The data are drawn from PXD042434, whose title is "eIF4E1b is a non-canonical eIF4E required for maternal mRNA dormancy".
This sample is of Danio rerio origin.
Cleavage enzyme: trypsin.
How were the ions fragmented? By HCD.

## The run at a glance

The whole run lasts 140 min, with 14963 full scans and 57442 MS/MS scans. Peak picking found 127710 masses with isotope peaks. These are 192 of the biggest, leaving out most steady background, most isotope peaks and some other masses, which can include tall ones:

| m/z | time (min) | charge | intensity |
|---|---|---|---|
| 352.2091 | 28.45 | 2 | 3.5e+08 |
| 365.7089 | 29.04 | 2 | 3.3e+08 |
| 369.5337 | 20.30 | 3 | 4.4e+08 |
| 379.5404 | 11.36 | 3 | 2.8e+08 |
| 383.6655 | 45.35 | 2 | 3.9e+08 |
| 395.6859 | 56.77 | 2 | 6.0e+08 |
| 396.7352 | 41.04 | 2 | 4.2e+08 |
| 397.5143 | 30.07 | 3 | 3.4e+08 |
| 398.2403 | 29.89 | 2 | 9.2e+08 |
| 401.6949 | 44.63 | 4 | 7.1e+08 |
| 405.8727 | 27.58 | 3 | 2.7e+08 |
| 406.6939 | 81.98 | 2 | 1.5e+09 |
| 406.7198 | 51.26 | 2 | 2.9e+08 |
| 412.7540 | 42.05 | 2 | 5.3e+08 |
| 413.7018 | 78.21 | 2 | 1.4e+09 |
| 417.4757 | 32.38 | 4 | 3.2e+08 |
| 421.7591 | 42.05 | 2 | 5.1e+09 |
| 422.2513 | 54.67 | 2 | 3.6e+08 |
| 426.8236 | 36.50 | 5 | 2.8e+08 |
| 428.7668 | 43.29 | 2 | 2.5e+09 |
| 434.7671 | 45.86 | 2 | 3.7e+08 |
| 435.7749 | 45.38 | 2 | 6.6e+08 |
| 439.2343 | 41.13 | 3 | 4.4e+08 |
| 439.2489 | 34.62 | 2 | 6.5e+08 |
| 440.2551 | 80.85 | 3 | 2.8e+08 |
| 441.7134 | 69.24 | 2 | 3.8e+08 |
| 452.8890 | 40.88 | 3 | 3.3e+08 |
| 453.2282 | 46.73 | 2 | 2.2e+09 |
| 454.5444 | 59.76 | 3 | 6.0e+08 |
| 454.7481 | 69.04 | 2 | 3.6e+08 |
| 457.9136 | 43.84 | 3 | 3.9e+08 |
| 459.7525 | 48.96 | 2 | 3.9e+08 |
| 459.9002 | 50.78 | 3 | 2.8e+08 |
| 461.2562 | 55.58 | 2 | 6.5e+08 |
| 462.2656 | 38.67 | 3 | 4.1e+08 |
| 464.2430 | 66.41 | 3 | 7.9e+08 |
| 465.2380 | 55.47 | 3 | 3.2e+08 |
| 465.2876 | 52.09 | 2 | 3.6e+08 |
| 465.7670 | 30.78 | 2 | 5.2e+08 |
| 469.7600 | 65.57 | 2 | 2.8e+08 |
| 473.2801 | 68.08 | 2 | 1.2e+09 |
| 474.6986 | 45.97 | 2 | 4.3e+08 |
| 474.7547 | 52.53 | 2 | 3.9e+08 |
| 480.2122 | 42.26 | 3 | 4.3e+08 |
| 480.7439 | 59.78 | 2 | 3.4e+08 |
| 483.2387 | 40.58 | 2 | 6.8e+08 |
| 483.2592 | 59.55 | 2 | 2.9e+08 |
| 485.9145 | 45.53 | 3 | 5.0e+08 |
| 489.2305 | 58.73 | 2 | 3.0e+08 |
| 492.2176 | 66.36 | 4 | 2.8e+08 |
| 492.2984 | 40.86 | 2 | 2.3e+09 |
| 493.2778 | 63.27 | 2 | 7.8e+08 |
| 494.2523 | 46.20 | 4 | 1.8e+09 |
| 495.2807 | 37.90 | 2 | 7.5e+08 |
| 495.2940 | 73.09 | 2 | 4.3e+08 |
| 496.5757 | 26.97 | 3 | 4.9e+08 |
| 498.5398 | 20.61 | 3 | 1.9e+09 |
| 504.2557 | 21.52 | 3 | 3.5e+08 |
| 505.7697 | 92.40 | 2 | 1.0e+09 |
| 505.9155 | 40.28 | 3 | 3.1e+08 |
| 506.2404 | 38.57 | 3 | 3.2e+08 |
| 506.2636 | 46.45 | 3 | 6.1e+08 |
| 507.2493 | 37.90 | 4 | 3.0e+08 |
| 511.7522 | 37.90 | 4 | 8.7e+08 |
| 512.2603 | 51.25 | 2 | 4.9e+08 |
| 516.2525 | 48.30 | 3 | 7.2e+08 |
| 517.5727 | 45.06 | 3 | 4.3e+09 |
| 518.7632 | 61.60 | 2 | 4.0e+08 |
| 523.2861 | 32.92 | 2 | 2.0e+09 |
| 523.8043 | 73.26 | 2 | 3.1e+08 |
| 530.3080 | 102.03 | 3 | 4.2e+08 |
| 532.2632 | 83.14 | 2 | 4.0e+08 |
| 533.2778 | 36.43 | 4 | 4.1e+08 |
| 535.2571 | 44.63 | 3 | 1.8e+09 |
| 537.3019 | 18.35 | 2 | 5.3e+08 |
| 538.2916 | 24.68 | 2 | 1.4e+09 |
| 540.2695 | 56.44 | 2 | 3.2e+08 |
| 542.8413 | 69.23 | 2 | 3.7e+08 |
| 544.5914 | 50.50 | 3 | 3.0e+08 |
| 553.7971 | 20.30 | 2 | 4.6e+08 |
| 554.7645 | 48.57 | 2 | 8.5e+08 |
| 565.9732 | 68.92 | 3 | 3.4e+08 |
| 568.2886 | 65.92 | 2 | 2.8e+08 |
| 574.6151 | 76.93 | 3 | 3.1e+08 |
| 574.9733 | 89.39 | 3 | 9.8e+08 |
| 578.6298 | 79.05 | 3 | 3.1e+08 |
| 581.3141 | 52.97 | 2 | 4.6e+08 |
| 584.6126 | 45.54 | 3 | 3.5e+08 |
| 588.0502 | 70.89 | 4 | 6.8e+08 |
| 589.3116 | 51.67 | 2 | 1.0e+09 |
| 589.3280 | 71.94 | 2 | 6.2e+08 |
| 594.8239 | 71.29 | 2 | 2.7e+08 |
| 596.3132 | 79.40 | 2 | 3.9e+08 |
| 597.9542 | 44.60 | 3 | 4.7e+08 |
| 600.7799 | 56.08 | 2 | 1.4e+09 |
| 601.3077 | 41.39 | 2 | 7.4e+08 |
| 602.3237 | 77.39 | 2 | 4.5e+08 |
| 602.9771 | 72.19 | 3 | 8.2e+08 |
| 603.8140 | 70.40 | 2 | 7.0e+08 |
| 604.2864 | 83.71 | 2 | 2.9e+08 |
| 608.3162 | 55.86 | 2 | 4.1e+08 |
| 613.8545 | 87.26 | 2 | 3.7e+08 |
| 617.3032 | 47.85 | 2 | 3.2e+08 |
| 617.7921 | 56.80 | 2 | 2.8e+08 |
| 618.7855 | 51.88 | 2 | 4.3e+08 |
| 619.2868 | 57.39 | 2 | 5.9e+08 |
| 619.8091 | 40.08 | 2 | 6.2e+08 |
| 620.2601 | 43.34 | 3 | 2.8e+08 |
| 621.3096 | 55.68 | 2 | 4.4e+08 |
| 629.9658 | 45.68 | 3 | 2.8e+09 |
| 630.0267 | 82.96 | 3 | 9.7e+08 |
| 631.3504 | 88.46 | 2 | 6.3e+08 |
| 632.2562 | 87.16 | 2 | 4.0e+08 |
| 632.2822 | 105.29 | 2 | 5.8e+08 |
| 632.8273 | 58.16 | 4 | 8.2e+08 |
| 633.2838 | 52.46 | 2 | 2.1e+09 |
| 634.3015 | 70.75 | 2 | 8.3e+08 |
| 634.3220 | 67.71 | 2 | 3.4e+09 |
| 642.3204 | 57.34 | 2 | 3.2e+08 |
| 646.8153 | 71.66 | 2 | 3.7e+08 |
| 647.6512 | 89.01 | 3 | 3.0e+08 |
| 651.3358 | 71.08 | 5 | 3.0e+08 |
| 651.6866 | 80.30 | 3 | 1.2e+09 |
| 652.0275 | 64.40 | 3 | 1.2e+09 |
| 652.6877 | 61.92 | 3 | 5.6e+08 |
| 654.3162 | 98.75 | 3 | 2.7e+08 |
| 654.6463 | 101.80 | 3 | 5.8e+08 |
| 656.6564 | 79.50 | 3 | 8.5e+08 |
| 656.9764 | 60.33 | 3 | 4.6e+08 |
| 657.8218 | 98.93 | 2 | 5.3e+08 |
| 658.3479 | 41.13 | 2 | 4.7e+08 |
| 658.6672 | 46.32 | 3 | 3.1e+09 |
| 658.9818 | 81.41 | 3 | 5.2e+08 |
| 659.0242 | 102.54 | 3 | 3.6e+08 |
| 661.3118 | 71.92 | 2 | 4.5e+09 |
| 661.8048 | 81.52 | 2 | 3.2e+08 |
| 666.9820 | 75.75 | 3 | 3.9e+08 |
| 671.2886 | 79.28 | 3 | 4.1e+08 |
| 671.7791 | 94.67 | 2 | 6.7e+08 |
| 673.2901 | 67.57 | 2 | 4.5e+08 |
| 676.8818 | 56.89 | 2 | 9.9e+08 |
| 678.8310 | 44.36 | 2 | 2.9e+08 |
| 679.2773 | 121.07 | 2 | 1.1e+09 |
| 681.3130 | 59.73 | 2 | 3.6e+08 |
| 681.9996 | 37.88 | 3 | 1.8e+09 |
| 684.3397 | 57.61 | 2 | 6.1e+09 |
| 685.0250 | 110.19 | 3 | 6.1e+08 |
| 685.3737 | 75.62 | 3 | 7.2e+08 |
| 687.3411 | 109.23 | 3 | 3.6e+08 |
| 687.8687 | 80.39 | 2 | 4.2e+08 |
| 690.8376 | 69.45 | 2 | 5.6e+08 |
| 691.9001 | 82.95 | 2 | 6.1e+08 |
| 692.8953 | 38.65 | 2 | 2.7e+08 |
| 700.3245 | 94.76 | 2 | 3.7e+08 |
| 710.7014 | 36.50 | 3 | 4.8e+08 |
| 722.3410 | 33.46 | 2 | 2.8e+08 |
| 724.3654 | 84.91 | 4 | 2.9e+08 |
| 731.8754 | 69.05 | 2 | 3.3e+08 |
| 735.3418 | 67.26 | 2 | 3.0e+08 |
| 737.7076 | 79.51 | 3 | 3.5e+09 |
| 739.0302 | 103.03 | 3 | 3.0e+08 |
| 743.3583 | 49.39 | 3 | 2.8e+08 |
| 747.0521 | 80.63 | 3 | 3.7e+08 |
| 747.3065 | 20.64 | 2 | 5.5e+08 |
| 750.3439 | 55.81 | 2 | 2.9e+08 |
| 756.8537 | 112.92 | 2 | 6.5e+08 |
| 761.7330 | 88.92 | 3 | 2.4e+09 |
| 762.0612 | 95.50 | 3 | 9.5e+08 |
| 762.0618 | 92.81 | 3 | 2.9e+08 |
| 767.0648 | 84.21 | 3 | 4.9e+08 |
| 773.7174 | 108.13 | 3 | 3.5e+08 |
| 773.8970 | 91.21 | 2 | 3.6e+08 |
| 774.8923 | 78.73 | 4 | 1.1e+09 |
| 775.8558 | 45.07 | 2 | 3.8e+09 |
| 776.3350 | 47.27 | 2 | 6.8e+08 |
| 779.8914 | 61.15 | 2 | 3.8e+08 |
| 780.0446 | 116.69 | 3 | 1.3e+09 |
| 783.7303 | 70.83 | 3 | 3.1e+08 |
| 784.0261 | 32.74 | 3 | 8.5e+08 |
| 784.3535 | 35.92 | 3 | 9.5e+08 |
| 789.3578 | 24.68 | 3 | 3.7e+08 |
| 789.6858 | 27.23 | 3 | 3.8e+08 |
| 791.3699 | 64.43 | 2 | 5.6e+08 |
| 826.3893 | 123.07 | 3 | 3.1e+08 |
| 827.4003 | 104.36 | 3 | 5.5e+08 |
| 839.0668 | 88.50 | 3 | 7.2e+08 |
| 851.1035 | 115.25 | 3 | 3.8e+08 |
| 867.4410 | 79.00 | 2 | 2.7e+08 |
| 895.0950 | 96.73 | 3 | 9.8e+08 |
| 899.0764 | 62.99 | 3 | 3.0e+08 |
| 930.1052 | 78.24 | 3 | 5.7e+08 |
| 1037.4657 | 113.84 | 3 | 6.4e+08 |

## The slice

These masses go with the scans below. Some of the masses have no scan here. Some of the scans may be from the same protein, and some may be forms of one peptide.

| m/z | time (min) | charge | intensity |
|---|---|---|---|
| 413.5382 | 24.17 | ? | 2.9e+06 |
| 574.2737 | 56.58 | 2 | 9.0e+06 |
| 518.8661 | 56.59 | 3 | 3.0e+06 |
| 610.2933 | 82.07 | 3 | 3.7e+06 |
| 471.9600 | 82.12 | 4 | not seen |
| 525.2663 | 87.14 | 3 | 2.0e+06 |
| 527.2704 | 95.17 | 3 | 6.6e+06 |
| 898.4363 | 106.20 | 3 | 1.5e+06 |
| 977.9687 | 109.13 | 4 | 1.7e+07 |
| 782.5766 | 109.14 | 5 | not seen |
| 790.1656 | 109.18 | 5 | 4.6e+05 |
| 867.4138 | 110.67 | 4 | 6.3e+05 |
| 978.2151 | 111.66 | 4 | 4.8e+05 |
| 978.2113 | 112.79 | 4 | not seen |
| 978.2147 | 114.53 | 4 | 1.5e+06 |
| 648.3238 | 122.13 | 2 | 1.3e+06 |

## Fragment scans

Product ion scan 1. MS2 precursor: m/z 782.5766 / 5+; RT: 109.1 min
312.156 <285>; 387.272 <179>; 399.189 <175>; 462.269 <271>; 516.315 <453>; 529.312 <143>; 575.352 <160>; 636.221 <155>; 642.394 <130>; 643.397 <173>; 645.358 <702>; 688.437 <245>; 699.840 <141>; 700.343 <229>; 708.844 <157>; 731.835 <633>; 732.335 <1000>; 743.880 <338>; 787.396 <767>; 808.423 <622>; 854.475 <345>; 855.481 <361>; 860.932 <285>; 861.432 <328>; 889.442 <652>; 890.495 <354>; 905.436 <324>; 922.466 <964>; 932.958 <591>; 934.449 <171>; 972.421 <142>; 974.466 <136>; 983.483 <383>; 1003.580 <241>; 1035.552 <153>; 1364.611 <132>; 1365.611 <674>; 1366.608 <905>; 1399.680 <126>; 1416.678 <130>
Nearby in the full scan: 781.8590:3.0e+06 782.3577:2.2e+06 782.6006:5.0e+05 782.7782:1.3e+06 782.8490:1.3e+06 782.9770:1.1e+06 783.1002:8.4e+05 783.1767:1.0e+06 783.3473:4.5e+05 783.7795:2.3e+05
Putative IDs:
- LNSQSFLDSHSISPVDSETSGFSSGSDHLSDLLSSLR (confidence 0.90)
From: Cytoplasmic polyadenylation element-binding protein 1 (cpeb1, Q9YGX5)
Ions assigned: 312.16 = int PVD | 399.19 = int SPVD | 462.27 = y4 | 575.35 = y5 | 688.44 = y6 | 699.84 = b13-H2O^2 | 700.34 = b13-H2O^2+i | 708.84 = b13^2 | 743.88 = y14^2 | 787.40 = y15^2 | 860.93 = y16^2 | 861.43 = y16^2+i | 889.44 = y17^2 | 890.50 = y8 | 905.44 = b8 | 932.96 = y18^2 | 974.47 = b9-H2O | 983.48 = y19^2 | 1003.58 = y9 | 1416.68 = b13

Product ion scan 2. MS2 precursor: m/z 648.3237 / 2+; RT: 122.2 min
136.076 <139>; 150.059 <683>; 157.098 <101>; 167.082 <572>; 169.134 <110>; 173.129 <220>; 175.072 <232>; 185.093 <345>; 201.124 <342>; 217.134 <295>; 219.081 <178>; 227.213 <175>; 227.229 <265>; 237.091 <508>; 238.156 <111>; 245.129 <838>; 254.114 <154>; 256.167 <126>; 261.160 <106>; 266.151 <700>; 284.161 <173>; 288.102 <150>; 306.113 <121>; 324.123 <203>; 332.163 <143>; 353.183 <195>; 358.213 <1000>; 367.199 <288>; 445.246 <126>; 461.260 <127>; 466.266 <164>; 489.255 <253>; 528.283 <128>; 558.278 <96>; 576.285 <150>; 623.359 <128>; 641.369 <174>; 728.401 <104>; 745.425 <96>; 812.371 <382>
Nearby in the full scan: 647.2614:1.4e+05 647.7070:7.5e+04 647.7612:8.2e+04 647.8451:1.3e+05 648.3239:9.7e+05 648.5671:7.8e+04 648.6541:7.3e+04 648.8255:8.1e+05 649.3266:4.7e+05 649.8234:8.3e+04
Putative IDs:
- ISPSVPFLMSSM (confidence 0.99)
From: Cytoplasmic polyadenylation element-binding protein 1 (cpeb1, Q9YGX5)
Ions assigned: 150.06 = y1 | 173.13 = a2 | 201.12 = b2 | 219.08 = y2-H2O | 237.09 = y2 | 266.15 = int PSV-H2O | 284.16 = int PSV | 306.11 = y3-H2O | 324.12 = y3 | 332.16 = int LMS | 358.21 = int PFL | 367.20 = b4-H2O | 466.27 = b5-H2O | 489.26 = int PFLM | 528.28 = int PSVPF | 576.29 = int PFLMS | 641.37 = int PSVPFL | 728.40 = b7 | 812.37 = y7

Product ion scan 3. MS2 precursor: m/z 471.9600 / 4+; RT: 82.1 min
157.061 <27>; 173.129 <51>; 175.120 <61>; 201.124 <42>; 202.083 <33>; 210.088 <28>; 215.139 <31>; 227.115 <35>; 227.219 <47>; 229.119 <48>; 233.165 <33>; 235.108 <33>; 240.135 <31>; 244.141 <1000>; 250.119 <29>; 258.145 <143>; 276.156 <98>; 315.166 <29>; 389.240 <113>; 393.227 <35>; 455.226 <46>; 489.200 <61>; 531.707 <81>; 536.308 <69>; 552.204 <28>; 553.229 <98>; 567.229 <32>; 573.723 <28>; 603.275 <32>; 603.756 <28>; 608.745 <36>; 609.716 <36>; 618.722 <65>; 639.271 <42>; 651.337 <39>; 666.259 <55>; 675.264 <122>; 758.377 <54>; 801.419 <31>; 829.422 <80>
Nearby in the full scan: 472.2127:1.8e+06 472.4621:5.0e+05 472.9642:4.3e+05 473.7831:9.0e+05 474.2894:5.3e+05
Putative IDs:
- LSNYSDSSIGATDFLEK with a calcium ion in place of two protons (+37.947 Da) (unlocalised) (confidence 0.40)
- other (confidence 0.60)
From: Cytoplasmic polyadenylation element-binding protein 1 (cpeb1, Q9YGX5), if the peptide is right
Ions assigned: 173.13 = a2 | 201.12 = b2 | 258.15 = y2-H2O | 276.16 = y2 | 315.17 = b3 | 389.24 = y3 | 536.31 = y4 | 651.34 = y5

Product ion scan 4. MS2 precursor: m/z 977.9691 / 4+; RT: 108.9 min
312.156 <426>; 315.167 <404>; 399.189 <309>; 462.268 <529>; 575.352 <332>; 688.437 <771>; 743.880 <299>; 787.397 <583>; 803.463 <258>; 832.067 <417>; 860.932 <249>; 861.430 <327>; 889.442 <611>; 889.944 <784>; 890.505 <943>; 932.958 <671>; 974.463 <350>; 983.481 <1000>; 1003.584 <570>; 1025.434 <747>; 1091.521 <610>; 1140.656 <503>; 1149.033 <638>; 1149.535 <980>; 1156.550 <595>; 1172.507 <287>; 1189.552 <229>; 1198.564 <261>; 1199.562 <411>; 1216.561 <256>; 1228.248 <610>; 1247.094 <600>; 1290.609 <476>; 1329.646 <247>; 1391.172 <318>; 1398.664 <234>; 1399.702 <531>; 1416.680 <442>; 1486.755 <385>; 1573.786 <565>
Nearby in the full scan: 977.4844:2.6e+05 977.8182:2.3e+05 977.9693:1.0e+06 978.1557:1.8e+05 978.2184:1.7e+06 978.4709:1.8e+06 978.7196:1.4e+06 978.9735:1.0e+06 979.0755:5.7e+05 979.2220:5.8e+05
Same neutral mass as scan 1, in a different charge state and at about the same time. The peaks in common include scan 1's y8, y9, y14^2, y15^2, y16^2, y17^2, y18^2 and y19^2.
Putative IDs:
- LNSQSFLDSHSISPVDSETSGFSSGSDHLSDLLSSLR (confidence 0.99)
From: Cytoplasmic polyadenylation element-binding protein 1 (cpeb1, Q9YGX5)
Ions assigned: 312.16 = int PVD | 315.17 = b3 | 399.19 = int SPVD | 462.27 = y4 | 575.35 = y5 | 688.44 = y6 | 743.88 = y14^2 | 787.40 = y15^2 | 803.46 = y7 | 860.93 = y16^2 | 861.43 = y16^2+i | 889.44 = y17^2 | 889.94 = y17^2+i | 890.51 = y8 | 932.96 = y18^2 | 974.46 = b9-H2O | 983.48 = y19^2 | 1003.58 = y9 | 1091.52 = y21^2 | 1149.03 = y22^2 | 1149.54 = y22^2+i | 1189.55 = y23-H2O^2 | 1198.56 = y23^2 | 1216.56 = b11 | 1247.09 = y24^2 | 1290.61 = y25^2 | 1329.65 = b12 | 1398.66 = b13-H2O | 1416.68 = b13 | 1486.76 = y14 | 1573.79 = y15

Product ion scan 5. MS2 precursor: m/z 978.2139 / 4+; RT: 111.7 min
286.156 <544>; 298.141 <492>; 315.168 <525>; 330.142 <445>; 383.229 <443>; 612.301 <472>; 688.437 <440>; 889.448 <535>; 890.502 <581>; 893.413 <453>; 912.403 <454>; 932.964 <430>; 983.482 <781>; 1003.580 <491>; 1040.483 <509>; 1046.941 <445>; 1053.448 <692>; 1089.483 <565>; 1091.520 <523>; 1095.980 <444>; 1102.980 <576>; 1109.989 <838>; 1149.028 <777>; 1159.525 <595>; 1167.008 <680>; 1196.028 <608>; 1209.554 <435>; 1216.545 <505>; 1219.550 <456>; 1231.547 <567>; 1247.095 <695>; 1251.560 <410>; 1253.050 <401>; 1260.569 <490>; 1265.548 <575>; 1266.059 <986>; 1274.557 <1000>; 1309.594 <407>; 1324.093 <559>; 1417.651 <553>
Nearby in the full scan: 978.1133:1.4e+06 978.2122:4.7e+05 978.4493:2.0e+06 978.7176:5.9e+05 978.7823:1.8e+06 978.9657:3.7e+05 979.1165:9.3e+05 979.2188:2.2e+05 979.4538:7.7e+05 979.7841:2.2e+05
Compared with scan 4, this peptide measures about 0.98 Da heavier. Shared peaks include that scan's y8, y9, y17^2, y18^2, y19^2, y21^2, y22^2 and y24^2. Moved by the same mass: that scan's b13 to 1417.65.
Putative IDs:
- LN[+0.9840]SQSFLDSHSISPVDSETSGFSSGSDHLSDLLSSLR (confidence 0.55)
- LNSQ[+0.9840]SFLDSHSISPVDSETSGFSSGSDHLSDLLSSLR (confidence 0.35)
From: Cytoplasmic polyadenylation element-binding protein 1 (cpeb1, Q9YGX5)
Ions assigned for the first candidate: 298.14 = b3-H2O | 688.44 = y6 | 889.45 = y17^2 | 890.50 = y8 | 932.96 = y18^2 | 983.48 = y19^2 | 1003.58 = y9 | 1040.48 = y30^3 | 1091.52 = y21^2 | 1149.03 = y22^2 | 1247.10 = y24^2 | 1417.65 = b13

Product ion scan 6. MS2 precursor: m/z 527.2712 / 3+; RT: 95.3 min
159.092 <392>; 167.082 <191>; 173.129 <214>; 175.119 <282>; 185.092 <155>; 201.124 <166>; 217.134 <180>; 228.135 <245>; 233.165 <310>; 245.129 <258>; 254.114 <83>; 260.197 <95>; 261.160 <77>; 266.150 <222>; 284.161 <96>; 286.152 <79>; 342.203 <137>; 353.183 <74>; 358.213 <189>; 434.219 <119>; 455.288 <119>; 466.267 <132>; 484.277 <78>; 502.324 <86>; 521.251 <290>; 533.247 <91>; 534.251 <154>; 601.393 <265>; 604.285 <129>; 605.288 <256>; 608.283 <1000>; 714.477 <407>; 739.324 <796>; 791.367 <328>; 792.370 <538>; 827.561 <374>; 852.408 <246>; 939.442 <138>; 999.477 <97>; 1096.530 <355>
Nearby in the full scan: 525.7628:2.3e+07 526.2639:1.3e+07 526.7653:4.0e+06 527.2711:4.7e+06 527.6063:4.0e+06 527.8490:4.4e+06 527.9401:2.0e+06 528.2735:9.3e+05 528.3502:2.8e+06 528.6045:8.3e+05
Against scan 2, this peptide measures about 284.16 Da heavier. Recurring here: scan 2's b2. Shifted by that mass: scan 2's y1 to 434.22 (y3 here), y2 to 521.25 (y4 here), y3 to 608.28 (y5 here), y7 to 1096.53 (y9 here).
Putative IDs:
- ISPSVPFLMSSMQR (confidence 0.99)
From: Cytoplasmic polyadenylation element-binding protein 1 (cpeb1, Q9YGX5)
Ions assigned: 167.08 = int SP-H2O | 173.13 = a2 | 175.12 = y1 | 185.09 = int SP | 201.12 = b2 | 217.13 = int PF-CO | 233.17 = int FL-CO | 245.13 = int PF | 261.16 = int FL | 266.15 = int PSV-H2O | 284.16 = int PSV | 286.15 = y2-NH3 | 358.21 = int PFL | 434.22 = y3 | 466.27 = b5-H2O | 484.28 = b5 | 521.25 = y4 | 608.28 = y5 | 739.32 = y6 | 852.41 = y7 | 999.48 = y8 | 1096.53 = y9
Another precursor seems to contribute: AGVLLVEILK (2+, m/z 527.85): 228.14 = b3 | 260.20 = y2 | 502.32 = y4 | 601.39 = y5 | 714.48 = y6 | 827.56 = y7

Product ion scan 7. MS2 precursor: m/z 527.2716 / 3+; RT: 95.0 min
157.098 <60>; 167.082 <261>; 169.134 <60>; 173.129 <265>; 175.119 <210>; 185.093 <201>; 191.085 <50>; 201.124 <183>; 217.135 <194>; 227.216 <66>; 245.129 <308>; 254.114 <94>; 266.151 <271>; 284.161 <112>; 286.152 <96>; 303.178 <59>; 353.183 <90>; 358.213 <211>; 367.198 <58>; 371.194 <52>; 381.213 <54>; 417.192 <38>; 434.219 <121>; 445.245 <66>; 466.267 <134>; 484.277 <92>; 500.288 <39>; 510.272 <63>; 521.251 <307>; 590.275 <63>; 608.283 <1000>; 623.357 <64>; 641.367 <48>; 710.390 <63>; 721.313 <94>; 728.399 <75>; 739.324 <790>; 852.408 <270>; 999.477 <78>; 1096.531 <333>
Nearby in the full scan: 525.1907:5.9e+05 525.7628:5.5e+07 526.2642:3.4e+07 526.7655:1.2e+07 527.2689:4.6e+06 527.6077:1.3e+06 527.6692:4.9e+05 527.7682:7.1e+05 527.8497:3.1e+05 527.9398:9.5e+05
The same precursor as scan 6 and at about the same time. Recurring here: scan 6's y1, y3, y4, y5, y6, y7, y8 and y9.
Putative IDs:
- ISPSVPFLMSSMQR (confidence 0.99)
From: Cytoplasmic polyadenylation element-binding protein 1 (cpeb1, Q9YGX5)
Ions assigned: 157.10 = int SP-CO | 167.08 = int SP-H2O | 173.13 = a2 | 175.12 = y1 | 185.09 = int SP | 201.12 = b2 | 217.14 = int PF-CO | 245.13 = int PF | 266.15 = int PSV-H2O | 284.16 = int PSV | 286.15 = y2-NH3 | 303.18 = y2 | 358.21 = int PFL | 367.20 = b4-H2O | 371.19 = int SPSV | 381.21 = int PSVP | 417.19 = y3-NH3 | 434.22 = y3 | 466.27 = b5-H2O | 484.28 = b5 | 521.25 = y4 | 590.28 = y5-H2O | 608.28 = y5 | 641.37 = int PSVPFL | 710.39 = b7-H2O | 721.31 = y6-H2O | 728.40 = b7 | 739.32 = y6 | 852.41 = y7 | 999.48 = y8 | 1096.53 = y9

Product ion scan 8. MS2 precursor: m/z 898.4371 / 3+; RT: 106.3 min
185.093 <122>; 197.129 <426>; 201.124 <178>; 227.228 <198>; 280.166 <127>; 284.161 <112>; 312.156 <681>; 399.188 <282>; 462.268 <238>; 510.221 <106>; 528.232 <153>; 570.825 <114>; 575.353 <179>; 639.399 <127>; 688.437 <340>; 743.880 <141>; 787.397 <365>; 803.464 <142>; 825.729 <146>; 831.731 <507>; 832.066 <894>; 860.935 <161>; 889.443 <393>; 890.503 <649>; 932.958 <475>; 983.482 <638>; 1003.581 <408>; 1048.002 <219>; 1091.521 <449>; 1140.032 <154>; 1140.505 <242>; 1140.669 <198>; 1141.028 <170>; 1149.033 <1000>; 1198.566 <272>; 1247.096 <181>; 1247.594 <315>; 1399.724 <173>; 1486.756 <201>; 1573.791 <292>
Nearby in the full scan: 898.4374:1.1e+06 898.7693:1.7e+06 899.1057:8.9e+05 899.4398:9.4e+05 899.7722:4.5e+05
Against scan 1, the neutral mass is about 1215.56 Da lighter. The peaks in common include scan 1's y8, y9, y14^2, y15^2, y16^2, y17^2, y18^2 and y19^2. Shifted by that mass: scan 1's b13 to 201.12 (b2 here).
Putative IDs:
- ISPVDSETSGFSSGSDHLSDLLSSLR (confidence 0.99)
From: Cytoplasmic polyadenylation element-binding protein 1 (cpeb1, Q9YGX5)
Ions assigned: 185.09 = int SP | 197.13 = int PV | 201.12 = b2 | 280.17 = b3-H2O | 284.16 = int SPV | 312.16 = int PVD | 399.19 = int SPVD | 462.27 = y4 | 528.23 = int PVDSE | 570.83 = y10^2 | 575.35 = y5 | 688.44 = y6 | 743.88 = y14^2 | 787.40 = y15^2 | 803.46 = y7 | 831.73 = y24^3 | 832.07 = y24^3+i | 860.94 = y16^2 | 889.44 = y17^2 | 890.50 = y8 | 932.96 = y18^2 | 983.48 = y19^2 | 1003.58 = y9 | 1048.00 = y20^2 | 1091.52 = y21^2 | 1140.03 = y22-H2O^2 | 1149.03 = y22^2 | 1198.57 = y23^2 | 1247.10 = y24^2 | 1247.59 = y24^2+i | 1399.72 = y13 | 1486.76 = y14 | 1573.79 = y15

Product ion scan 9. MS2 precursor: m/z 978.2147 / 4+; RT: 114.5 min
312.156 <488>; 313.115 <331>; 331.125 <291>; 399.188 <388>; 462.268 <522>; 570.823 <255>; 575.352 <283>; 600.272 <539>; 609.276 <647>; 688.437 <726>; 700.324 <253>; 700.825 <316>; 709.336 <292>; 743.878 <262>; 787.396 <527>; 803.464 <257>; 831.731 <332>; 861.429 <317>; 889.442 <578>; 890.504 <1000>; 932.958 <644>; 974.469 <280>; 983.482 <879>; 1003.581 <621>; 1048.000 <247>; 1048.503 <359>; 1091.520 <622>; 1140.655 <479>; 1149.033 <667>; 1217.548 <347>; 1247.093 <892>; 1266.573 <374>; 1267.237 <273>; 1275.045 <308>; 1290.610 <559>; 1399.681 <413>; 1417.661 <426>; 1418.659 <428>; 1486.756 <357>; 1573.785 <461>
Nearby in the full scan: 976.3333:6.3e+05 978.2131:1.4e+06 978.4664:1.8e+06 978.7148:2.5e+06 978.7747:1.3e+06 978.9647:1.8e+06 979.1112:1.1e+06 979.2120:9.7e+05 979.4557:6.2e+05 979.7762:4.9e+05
Compared with scan 4, this peptide measures about 0.98 Da heavier. Shared peaks include scan 4's y15^2, y17^2, y18^2, y19^2, y21^2, y22^2, y24^2 and y25^2. Shifted by that mass: scan 4's b11 to 1217.55, b13 to 1417.66.
Putative IDs:
- LN[+0.9840]SQSFLDSHSISPVDSETSGFSSGSDHLSDLLSSLR (confidence 0.60)
- LNSQ[+0.9840]SFLDSHSISPVDSETSGFSSGSDHLSDLLSSLR (confidence 0.30)
The site of the modification is ambiguous.
From: Cytoplasmic polyadenylation element-binding protein 1 (cpeb1, Q9YGX5)
Ions assigned for the first candidate: 312.16 = int PVD | 313.12 = int N[+0.9840]SQ-H2O | 331.13 = int N[+0.9840]SQ | 399.19 = int SPVD | 462.27 = y4 | 570.82 = y10^2 | 575.35 = y5 | 600.27 = b11-H2O^2 | 609.28 = b11^2 | 688.44 = y6 | 700.32 = b13-H2O^2 | 700.83 = b13-NH3^2 | 709.34 = b13^2 | 743.88 = y14^2 | 787.40 = y15^2 | 803.46 = y7 | 831.73 = y24^3 | 889.44 = y17^2 | 890.50 = y8 | 932.96 = y18^2 | 974.47 = y19-H2O^2 | 983.48 = y19^2 | 1003.58 = y9 | 1048.00 = y20^2 | 1048.50 = y20^2+i | 1091.52 = y21^2 | 1149.03 = y22^2 | 1217.55 = b11 | 1247.09 = y24^2 | 1290.61 = y25^2 | 1417.66 = b13 | 1418.66 = b13+i | 1486.76 = y14 | 1573.79 = y15

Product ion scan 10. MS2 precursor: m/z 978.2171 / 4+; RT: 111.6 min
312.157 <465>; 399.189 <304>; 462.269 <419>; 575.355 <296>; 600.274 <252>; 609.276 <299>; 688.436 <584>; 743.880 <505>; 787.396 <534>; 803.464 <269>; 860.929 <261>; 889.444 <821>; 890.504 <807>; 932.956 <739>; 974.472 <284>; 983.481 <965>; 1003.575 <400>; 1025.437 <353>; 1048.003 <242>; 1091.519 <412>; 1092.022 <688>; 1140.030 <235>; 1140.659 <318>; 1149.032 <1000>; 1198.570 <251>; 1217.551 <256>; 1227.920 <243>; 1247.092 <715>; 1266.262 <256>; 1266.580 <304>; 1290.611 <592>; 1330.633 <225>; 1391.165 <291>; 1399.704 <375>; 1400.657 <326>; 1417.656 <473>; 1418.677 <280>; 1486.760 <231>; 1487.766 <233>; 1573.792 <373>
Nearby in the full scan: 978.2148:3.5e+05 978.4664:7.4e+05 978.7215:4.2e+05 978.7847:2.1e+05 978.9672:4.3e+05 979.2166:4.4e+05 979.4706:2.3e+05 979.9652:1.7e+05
Compared with scan 4, this peptide measures about 0.99 Da heavier. Recurring here: that scan's y17^2, y18^2, y19^2, y21^2, y22^2, y23^2, y24^2 and y25^2. Shifted by that mass: that scan's b11 to 1217.55, b12 to 1330.63, b13 to 1417.66.
Putative IDs:
- LN[+0.9840]SQSFLDSHSISPVDSETSGFSSGSDHLSDLLSSLR (confidence 0.60)
- LNSQ[+0.9840]SFLDSHSISPVDSETSGFSSGSDHLSDLLSSLR (confidence 0.30)
The site of the modification is ambiguous.
From: Cytoplasmic polyadenylation element-binding protein 1 (cpeb1, Q9YGX5)
Ions assigned for the first candidate: 312.16 = int PVD | 399.19 = int SPVD | 462.27 = y4 | 575.36 = y5 | 600.27 = b11-H2O^2 | 609.28 = b11^2 | 688.44 = y6 | 743.88 = y14^2 | 787.40 = y15^2 | 803.46 = y7 | 860.93 = y16^2 | 889.44 = y17^2 | 890.50 = y8 | 932.96 = y18^2 | 974.47 = y19-H2O^2 | 983.48 = y19^2 | 1003.58 = y9 | 1048.00 = y20^2 | 1091.52 = y21^2 | 1092.02 = y21^2+i | 1140.03 = y22-H2O^2 | 1149.03 = y22^2 | 1198.57 = y23^2 | 1217.55 = b11 | 1227.92 = y35^3 | 1247.09 = y24^2 | 1266.26 = y36^3 | 1290.61 = y25^2 | 1330.63 = b12 | 1399.70 = y13 | 1417.66 = b13 | 1486.76 = y14 | 1487.77 = y14+i | 1573.79 = y15

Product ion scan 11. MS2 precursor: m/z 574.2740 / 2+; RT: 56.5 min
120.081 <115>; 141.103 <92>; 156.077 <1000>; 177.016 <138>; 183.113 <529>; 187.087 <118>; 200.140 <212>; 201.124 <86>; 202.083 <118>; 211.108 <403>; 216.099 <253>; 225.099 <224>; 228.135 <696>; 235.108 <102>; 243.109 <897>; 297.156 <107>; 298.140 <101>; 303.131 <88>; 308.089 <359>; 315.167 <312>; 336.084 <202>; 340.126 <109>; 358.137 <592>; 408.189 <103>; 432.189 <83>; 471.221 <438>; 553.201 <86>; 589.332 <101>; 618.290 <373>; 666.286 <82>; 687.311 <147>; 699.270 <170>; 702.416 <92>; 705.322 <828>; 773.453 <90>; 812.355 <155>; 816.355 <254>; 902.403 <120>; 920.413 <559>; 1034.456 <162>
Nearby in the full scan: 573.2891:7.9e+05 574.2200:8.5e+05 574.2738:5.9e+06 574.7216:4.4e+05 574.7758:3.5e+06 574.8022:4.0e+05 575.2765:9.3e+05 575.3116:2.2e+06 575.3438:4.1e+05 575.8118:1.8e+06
Putative IDs:
- LNSQSFLDSH (confidence 0.99)
From: Cytoplasmic polyadenylation element-binding protein 1 (cpeb1, Q9YGX5)
Ions assigned: 120.08 = imm. F | 156.08 = y1 | 200.14 = a2 | 202.08 = int NS | 211.11 = b2-NH3 | 216.10 = int SQ | 225.10 = y2-H2O | 228.14 = b2 | 235.11 = int SF | 243.11 = y2 | 297.16 = b3-H2O | 298.14 = b3-NH3 | 303.13 = int SQS | 315.17 = b3 | 340.13 = y3-H2O | 358.14 = y3 | 408.19 = y7-H2O^2 | 471.22 = y4 | 618.29 = y5 | 687.31 = y6-H2O | 705.32 = y6 | 816.36 = y7-NH3 | 902.40 = y8-H2O | 920.41 = y8 | 1034.46 = y9

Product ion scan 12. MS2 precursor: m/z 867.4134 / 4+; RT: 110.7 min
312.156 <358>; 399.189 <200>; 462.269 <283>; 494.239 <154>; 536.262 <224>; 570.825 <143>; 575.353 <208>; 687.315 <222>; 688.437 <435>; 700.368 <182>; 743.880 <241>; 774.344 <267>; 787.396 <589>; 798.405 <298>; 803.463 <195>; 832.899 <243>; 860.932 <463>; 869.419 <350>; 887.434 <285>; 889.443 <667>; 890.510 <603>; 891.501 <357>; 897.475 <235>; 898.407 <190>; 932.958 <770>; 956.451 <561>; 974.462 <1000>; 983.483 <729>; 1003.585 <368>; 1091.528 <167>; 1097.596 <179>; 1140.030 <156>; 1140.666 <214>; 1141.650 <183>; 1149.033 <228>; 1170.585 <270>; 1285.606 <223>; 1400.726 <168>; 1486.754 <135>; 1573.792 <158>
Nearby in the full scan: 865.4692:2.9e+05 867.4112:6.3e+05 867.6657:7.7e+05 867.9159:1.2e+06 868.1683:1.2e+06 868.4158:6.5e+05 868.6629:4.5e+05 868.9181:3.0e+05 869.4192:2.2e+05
Relative to scan 1, this peptide measures about 442.22 Da lighter. The peaks in common include that scan's y6, y9, y14^2, y15^2, y16^2, y17^2, y18^2 and y19^2. Shifted by that mass: that scan's b13 to 974.46 (b9 here).
Putative IDs:
- SFLDSHSISPVDSETSGFSSGSDHLSDLLSSLR (confidence 0.99)
From: Cytoplasmic polyadenylation element-binding protein 1 (cpeb1, Q9YGX5)
Ions assigned: 312.16 = int PVD | 399.19 = int SPVD | 462.27 = y4 | 536.26 = b10^2 | 570.83 = y10^2 | 575.35 = y5 | 687.32 = b6 | 688.44 = y6 | 700.37 = y13^2 | 743.88 = y14^2 | 774.34 = b7 | 787.40 = y15^2 | 803.46 = y7 | 860.93 = y16^2 | 869.42 = b8-H2O | 887.43 = b8 | 889.44 = y17^2 | 932.96 = y18^2 | 956.45 = b9-H2O | 974.46 = b9 | 983.48 = y19^2 | 1003.59 = y9 | 1091.53 = y21^2 | 1140.03 = y22-H2O^2 | 1149.03 = y22^2 | 1170.59 = b11 | 1285.61 = b12 | 1486.75 = y14 | 1573.79 = y15

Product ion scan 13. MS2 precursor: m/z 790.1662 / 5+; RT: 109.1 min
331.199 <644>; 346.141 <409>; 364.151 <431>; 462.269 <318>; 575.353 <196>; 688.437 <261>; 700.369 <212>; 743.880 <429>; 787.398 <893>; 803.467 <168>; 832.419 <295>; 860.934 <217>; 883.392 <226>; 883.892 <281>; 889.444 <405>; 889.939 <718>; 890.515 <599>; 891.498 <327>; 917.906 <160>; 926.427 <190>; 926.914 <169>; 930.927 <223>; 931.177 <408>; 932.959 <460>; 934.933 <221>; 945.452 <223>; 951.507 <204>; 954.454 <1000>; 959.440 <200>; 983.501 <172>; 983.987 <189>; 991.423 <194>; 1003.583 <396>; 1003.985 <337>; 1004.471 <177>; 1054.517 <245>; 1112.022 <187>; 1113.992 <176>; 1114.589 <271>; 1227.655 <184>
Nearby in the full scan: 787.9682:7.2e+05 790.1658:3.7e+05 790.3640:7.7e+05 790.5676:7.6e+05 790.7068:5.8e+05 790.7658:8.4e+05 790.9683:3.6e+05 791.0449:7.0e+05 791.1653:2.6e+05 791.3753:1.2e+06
Putative IDs:
- LNSQSFLDSHSISPVDSETSGFSSGSDHLSDLLSSLR + a calcium ion in place of two protons (+37.947 Da) (site open) (confidence 0.40)
- other (confidence 0.60)
From: Cytoplasmic polyadenylation element-binding protein 1 (cpeb1, Q9YGX5), if the peptide is right
Ions assigned: 462.27 = y4 | 575.35 = y5 | 688.44 = y6 | 700.37 = y13^2 | 743.88 = y14^2 | 787.40 = y15^2 | 803.47 = y7 | 860.93 = y16^2 | 883.39 = b16^2 | 883.89 = b16^2+i | 889.44 = y17^2 | 889.94 = y17^2+i | 917.91 = b17-H2O^2 | 926.91 = b17^2 | 932.96 = y18^2 | 991.42 = b18^2 | 1003.58 = y9 | 1113.99 = b21^2

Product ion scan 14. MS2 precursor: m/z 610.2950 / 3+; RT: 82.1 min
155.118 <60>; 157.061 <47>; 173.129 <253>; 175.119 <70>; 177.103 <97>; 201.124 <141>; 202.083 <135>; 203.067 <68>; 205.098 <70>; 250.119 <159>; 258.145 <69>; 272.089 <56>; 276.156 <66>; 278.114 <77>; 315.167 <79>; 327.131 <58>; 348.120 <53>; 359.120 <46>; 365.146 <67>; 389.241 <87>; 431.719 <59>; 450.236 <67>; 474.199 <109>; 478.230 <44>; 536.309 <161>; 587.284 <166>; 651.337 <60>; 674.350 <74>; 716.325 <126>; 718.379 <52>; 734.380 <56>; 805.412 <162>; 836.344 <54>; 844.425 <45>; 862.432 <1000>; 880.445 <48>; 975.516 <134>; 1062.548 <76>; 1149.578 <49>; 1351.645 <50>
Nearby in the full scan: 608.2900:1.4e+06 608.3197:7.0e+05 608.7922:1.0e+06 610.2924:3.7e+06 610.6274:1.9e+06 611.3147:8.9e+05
Putative IDs:
- LSNYSDSSIGAT[-18.0106]DFLEK (confidence 0.85)
- other (confidence 0.15)
From: Cytoplasmic polyadenylation element-binding protein 1 (cpeb1, Q9YGX5)
Ions assigned: 173.13 = a2 | 201.12 = b2 | 202.08 = int SN | 203.07 = int SD | 250.12 = int NY-CO | 258.15 = y2-H2O | 276.16 = y2 | 278.11 = int NY | 315.17 = b3 | 327.13 = int GAT[-18.0106]D | 365.15 = int SNY | 389.24 = y3 | 431.72 = y8^2 | 450.24 = a4 | 478.23 = b4 | 536.31 = y4 | 651.34 = y5 | 734.38 = y6 | 805.41 = y7 | 836.34 = b8-H2O | 844.43 = y8-H2O | 862.43 = y8 | 975.52 = y9 | 1062.55 = y10 | 1149.58 = y11 | 1351.65 = y13

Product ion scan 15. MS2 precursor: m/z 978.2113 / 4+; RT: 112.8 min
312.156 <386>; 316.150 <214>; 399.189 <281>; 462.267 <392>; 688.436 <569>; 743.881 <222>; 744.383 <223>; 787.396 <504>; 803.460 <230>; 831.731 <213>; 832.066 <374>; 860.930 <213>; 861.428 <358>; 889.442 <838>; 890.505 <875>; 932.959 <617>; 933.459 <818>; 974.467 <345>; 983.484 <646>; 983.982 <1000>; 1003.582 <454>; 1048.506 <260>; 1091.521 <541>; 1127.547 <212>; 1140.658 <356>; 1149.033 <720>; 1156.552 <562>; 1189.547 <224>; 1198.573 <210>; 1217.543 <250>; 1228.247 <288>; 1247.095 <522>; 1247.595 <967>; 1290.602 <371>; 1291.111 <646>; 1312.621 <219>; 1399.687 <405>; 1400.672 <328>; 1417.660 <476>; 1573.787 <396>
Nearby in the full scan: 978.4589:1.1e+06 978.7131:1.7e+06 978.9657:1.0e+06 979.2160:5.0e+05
Compared with scan 4, the neutral mass is about 0.97 Da heavier. Recurring here: scan 4's y17^2, y18^2, y19^2, y21^2, y22^2, y23^2, y24^2 and y25^2. Moved by the same mass: that scan's b11 to 1217.54, b13 to 1417.66.
Putative IDs:
- LN[+0.9840]SQSFLDSHSISPVDSETSGFSSGSDHLSDLLSSLR (confidence 0.85)
- LNSQ[+0.9840]SFLDSHSISPVDSETSGFSSGSDHLSDLLSSLR (confidence 0.05)
The site of the modification is ambiguous.
From: Cytoplasmic polyadenylation element-binding protein 1 (cpeb1, Q9YGX5)
Ions assigned for the first candidate: 312.16 = int PVD | 316.15 = b3 | 399.19 = int SPVD | 462.27 = y4 | 688.44 = y6 | 743.88 = y14^2 | 744.38 = y14^2+i | 787.40 = y15^2 | 803.46 = y7 | 831.73 = y24^3 | 832.07 = y24^3+i | 860.93 = y16^2 | 861.43 = y16^2+i | 889.44 = y17^2 | 890.51 = y8 | 932.96 = y18^2 | 933.46 = y18^2+i | 974.47 = y19-H2O^2 | 983.48 = y19^2 | 983.98 = y19^2+i | 1003.58 = y9 | 1091.52 = y21^2 | 1149.03 = y22^2 | 1189.55 = a11 | 1198.57 = y23^2 | 1217.54 = b11 | 1247.10 = y24^2 | 1247.60 = y24^2+i | 1290.60 = y25^2 | 1291.11 = y25^2+i | 1312.62 = b12-H2O | 1417.66 = b13 | 1573.79 = y15

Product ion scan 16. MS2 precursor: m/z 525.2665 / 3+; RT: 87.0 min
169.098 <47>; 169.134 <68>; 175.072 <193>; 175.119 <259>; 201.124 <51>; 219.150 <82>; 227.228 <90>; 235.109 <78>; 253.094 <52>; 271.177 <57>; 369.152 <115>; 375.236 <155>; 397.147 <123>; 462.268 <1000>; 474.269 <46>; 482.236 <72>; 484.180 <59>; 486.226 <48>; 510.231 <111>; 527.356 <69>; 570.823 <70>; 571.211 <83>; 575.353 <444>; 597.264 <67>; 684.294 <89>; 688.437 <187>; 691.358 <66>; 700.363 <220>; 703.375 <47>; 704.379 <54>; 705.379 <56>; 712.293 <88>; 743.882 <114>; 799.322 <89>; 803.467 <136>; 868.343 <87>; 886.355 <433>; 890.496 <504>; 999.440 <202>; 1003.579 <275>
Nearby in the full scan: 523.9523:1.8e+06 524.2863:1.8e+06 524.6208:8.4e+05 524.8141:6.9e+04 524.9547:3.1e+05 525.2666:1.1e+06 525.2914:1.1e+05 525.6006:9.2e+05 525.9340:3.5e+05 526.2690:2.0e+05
Compared with scan 8, the neutral mass is about 1119.51 Da lighter. The peaks in common include that scan's y4, y5, y6, y7, y8, y9, y10^2 and y14^2.
Putative IDs:
- SSGSDHLSDLLSSLR (confidence 0.99)
From: Cytoplasmic polyadenylation element-binding protein 1 (cpeb1, Q9YGX5)
Ions assigned: 175.07 = b2 | 175.12 = y1 | 201.12 = int LS | 253.09 = int DH | 271.18 = y2-NH3 | 375.24 = y3 | 397.15 = int GSDH | 462.27 = y4 | 570.82 = y10^2 | 571.21 = b6 | 575.35 = y5 | 684.29 = b7 | 688.44 = y6 | 691.36 = y13-H2O^2 | 700.36 = y13^2 | 743.88 = y14^2 | 803.47 = y7 | 868.34 = b9-H2O | 886.36 = b9 | 890.50 = y8 | 999.44 = b10 | 1003.58 = y9

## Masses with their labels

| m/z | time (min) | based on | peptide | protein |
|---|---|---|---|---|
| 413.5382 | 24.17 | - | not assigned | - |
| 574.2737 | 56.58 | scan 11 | LNSQSFLDSH | cpeb1 |
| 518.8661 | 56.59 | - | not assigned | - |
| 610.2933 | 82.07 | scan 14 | LSNYSDSSIGAT[-18.0106]DFLEK | cpeb1 |
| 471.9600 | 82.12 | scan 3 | LSNYSDSSIGATDFLEK, carrying a calcium ion in place of two protons (+37.947 Da) at an undetermined site (only a guess) | cpeb1, if the peptide is right |
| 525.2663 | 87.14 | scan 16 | SSGSDHLSDLLSSLR | cpeb1 |
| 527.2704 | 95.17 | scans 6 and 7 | ISPSVPFLMSSMQR | cpeb1 |
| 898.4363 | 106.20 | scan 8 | ISPVDSETSGFSSGSDHLSDLLSSLR | cpeb1 |
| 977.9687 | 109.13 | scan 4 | LNSQSFLDSHSISPVDSETSGFSSGSDHLSDLLSSLR | cpeb1 |
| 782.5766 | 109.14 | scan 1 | LNSQSFLDSHSISPVDSETSGFSSGSDHLSDLLSSLR | cpeb1 |
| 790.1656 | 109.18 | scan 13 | LNSQSFLDSHSISPVDSETSGFSSGSDHLSDLLSSLR + a calcium ion in place of two protons (+37.947 Da) (site open) (only a guess) | cpeb1, if the peptide is right |
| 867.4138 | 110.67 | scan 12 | SFLDSHSISPVDSETSGFSSGSDHLSDLLSSLR | cpeb1 |
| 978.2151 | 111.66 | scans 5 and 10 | LN[+0.9840]SQSFLDSHSISPVDSETSGFSSGSDHLSDLLSSLR (site uncertain) | cpeb1 |
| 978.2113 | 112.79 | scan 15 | LN[+0.9840]SQSFLDSHSISPVDSETSGFSSGSDHLSDLLSSLR (site uncertain) | cpeb1 |
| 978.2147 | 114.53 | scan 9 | LN[+0.9840]SQSFLDSHSISPVDSETSGFSSGSDHLSDLLSSLR (site uncertain) | cpeb1 |
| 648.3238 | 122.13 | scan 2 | ISPSVPFLMSSM | cpeb1 |

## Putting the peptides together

- Scans 1, 2, 4, 5, 6, 7, 8, 9, 10, 11, 12, 14, 15 and 16: 8 peptides of Cytoplasmic polyadenylation element-binding protein 1 (cpeb1, Q9YGX5). These scans cover residues 140-156 and 163-213 of its 559 residues. Scans 3 and 13 may belong here too.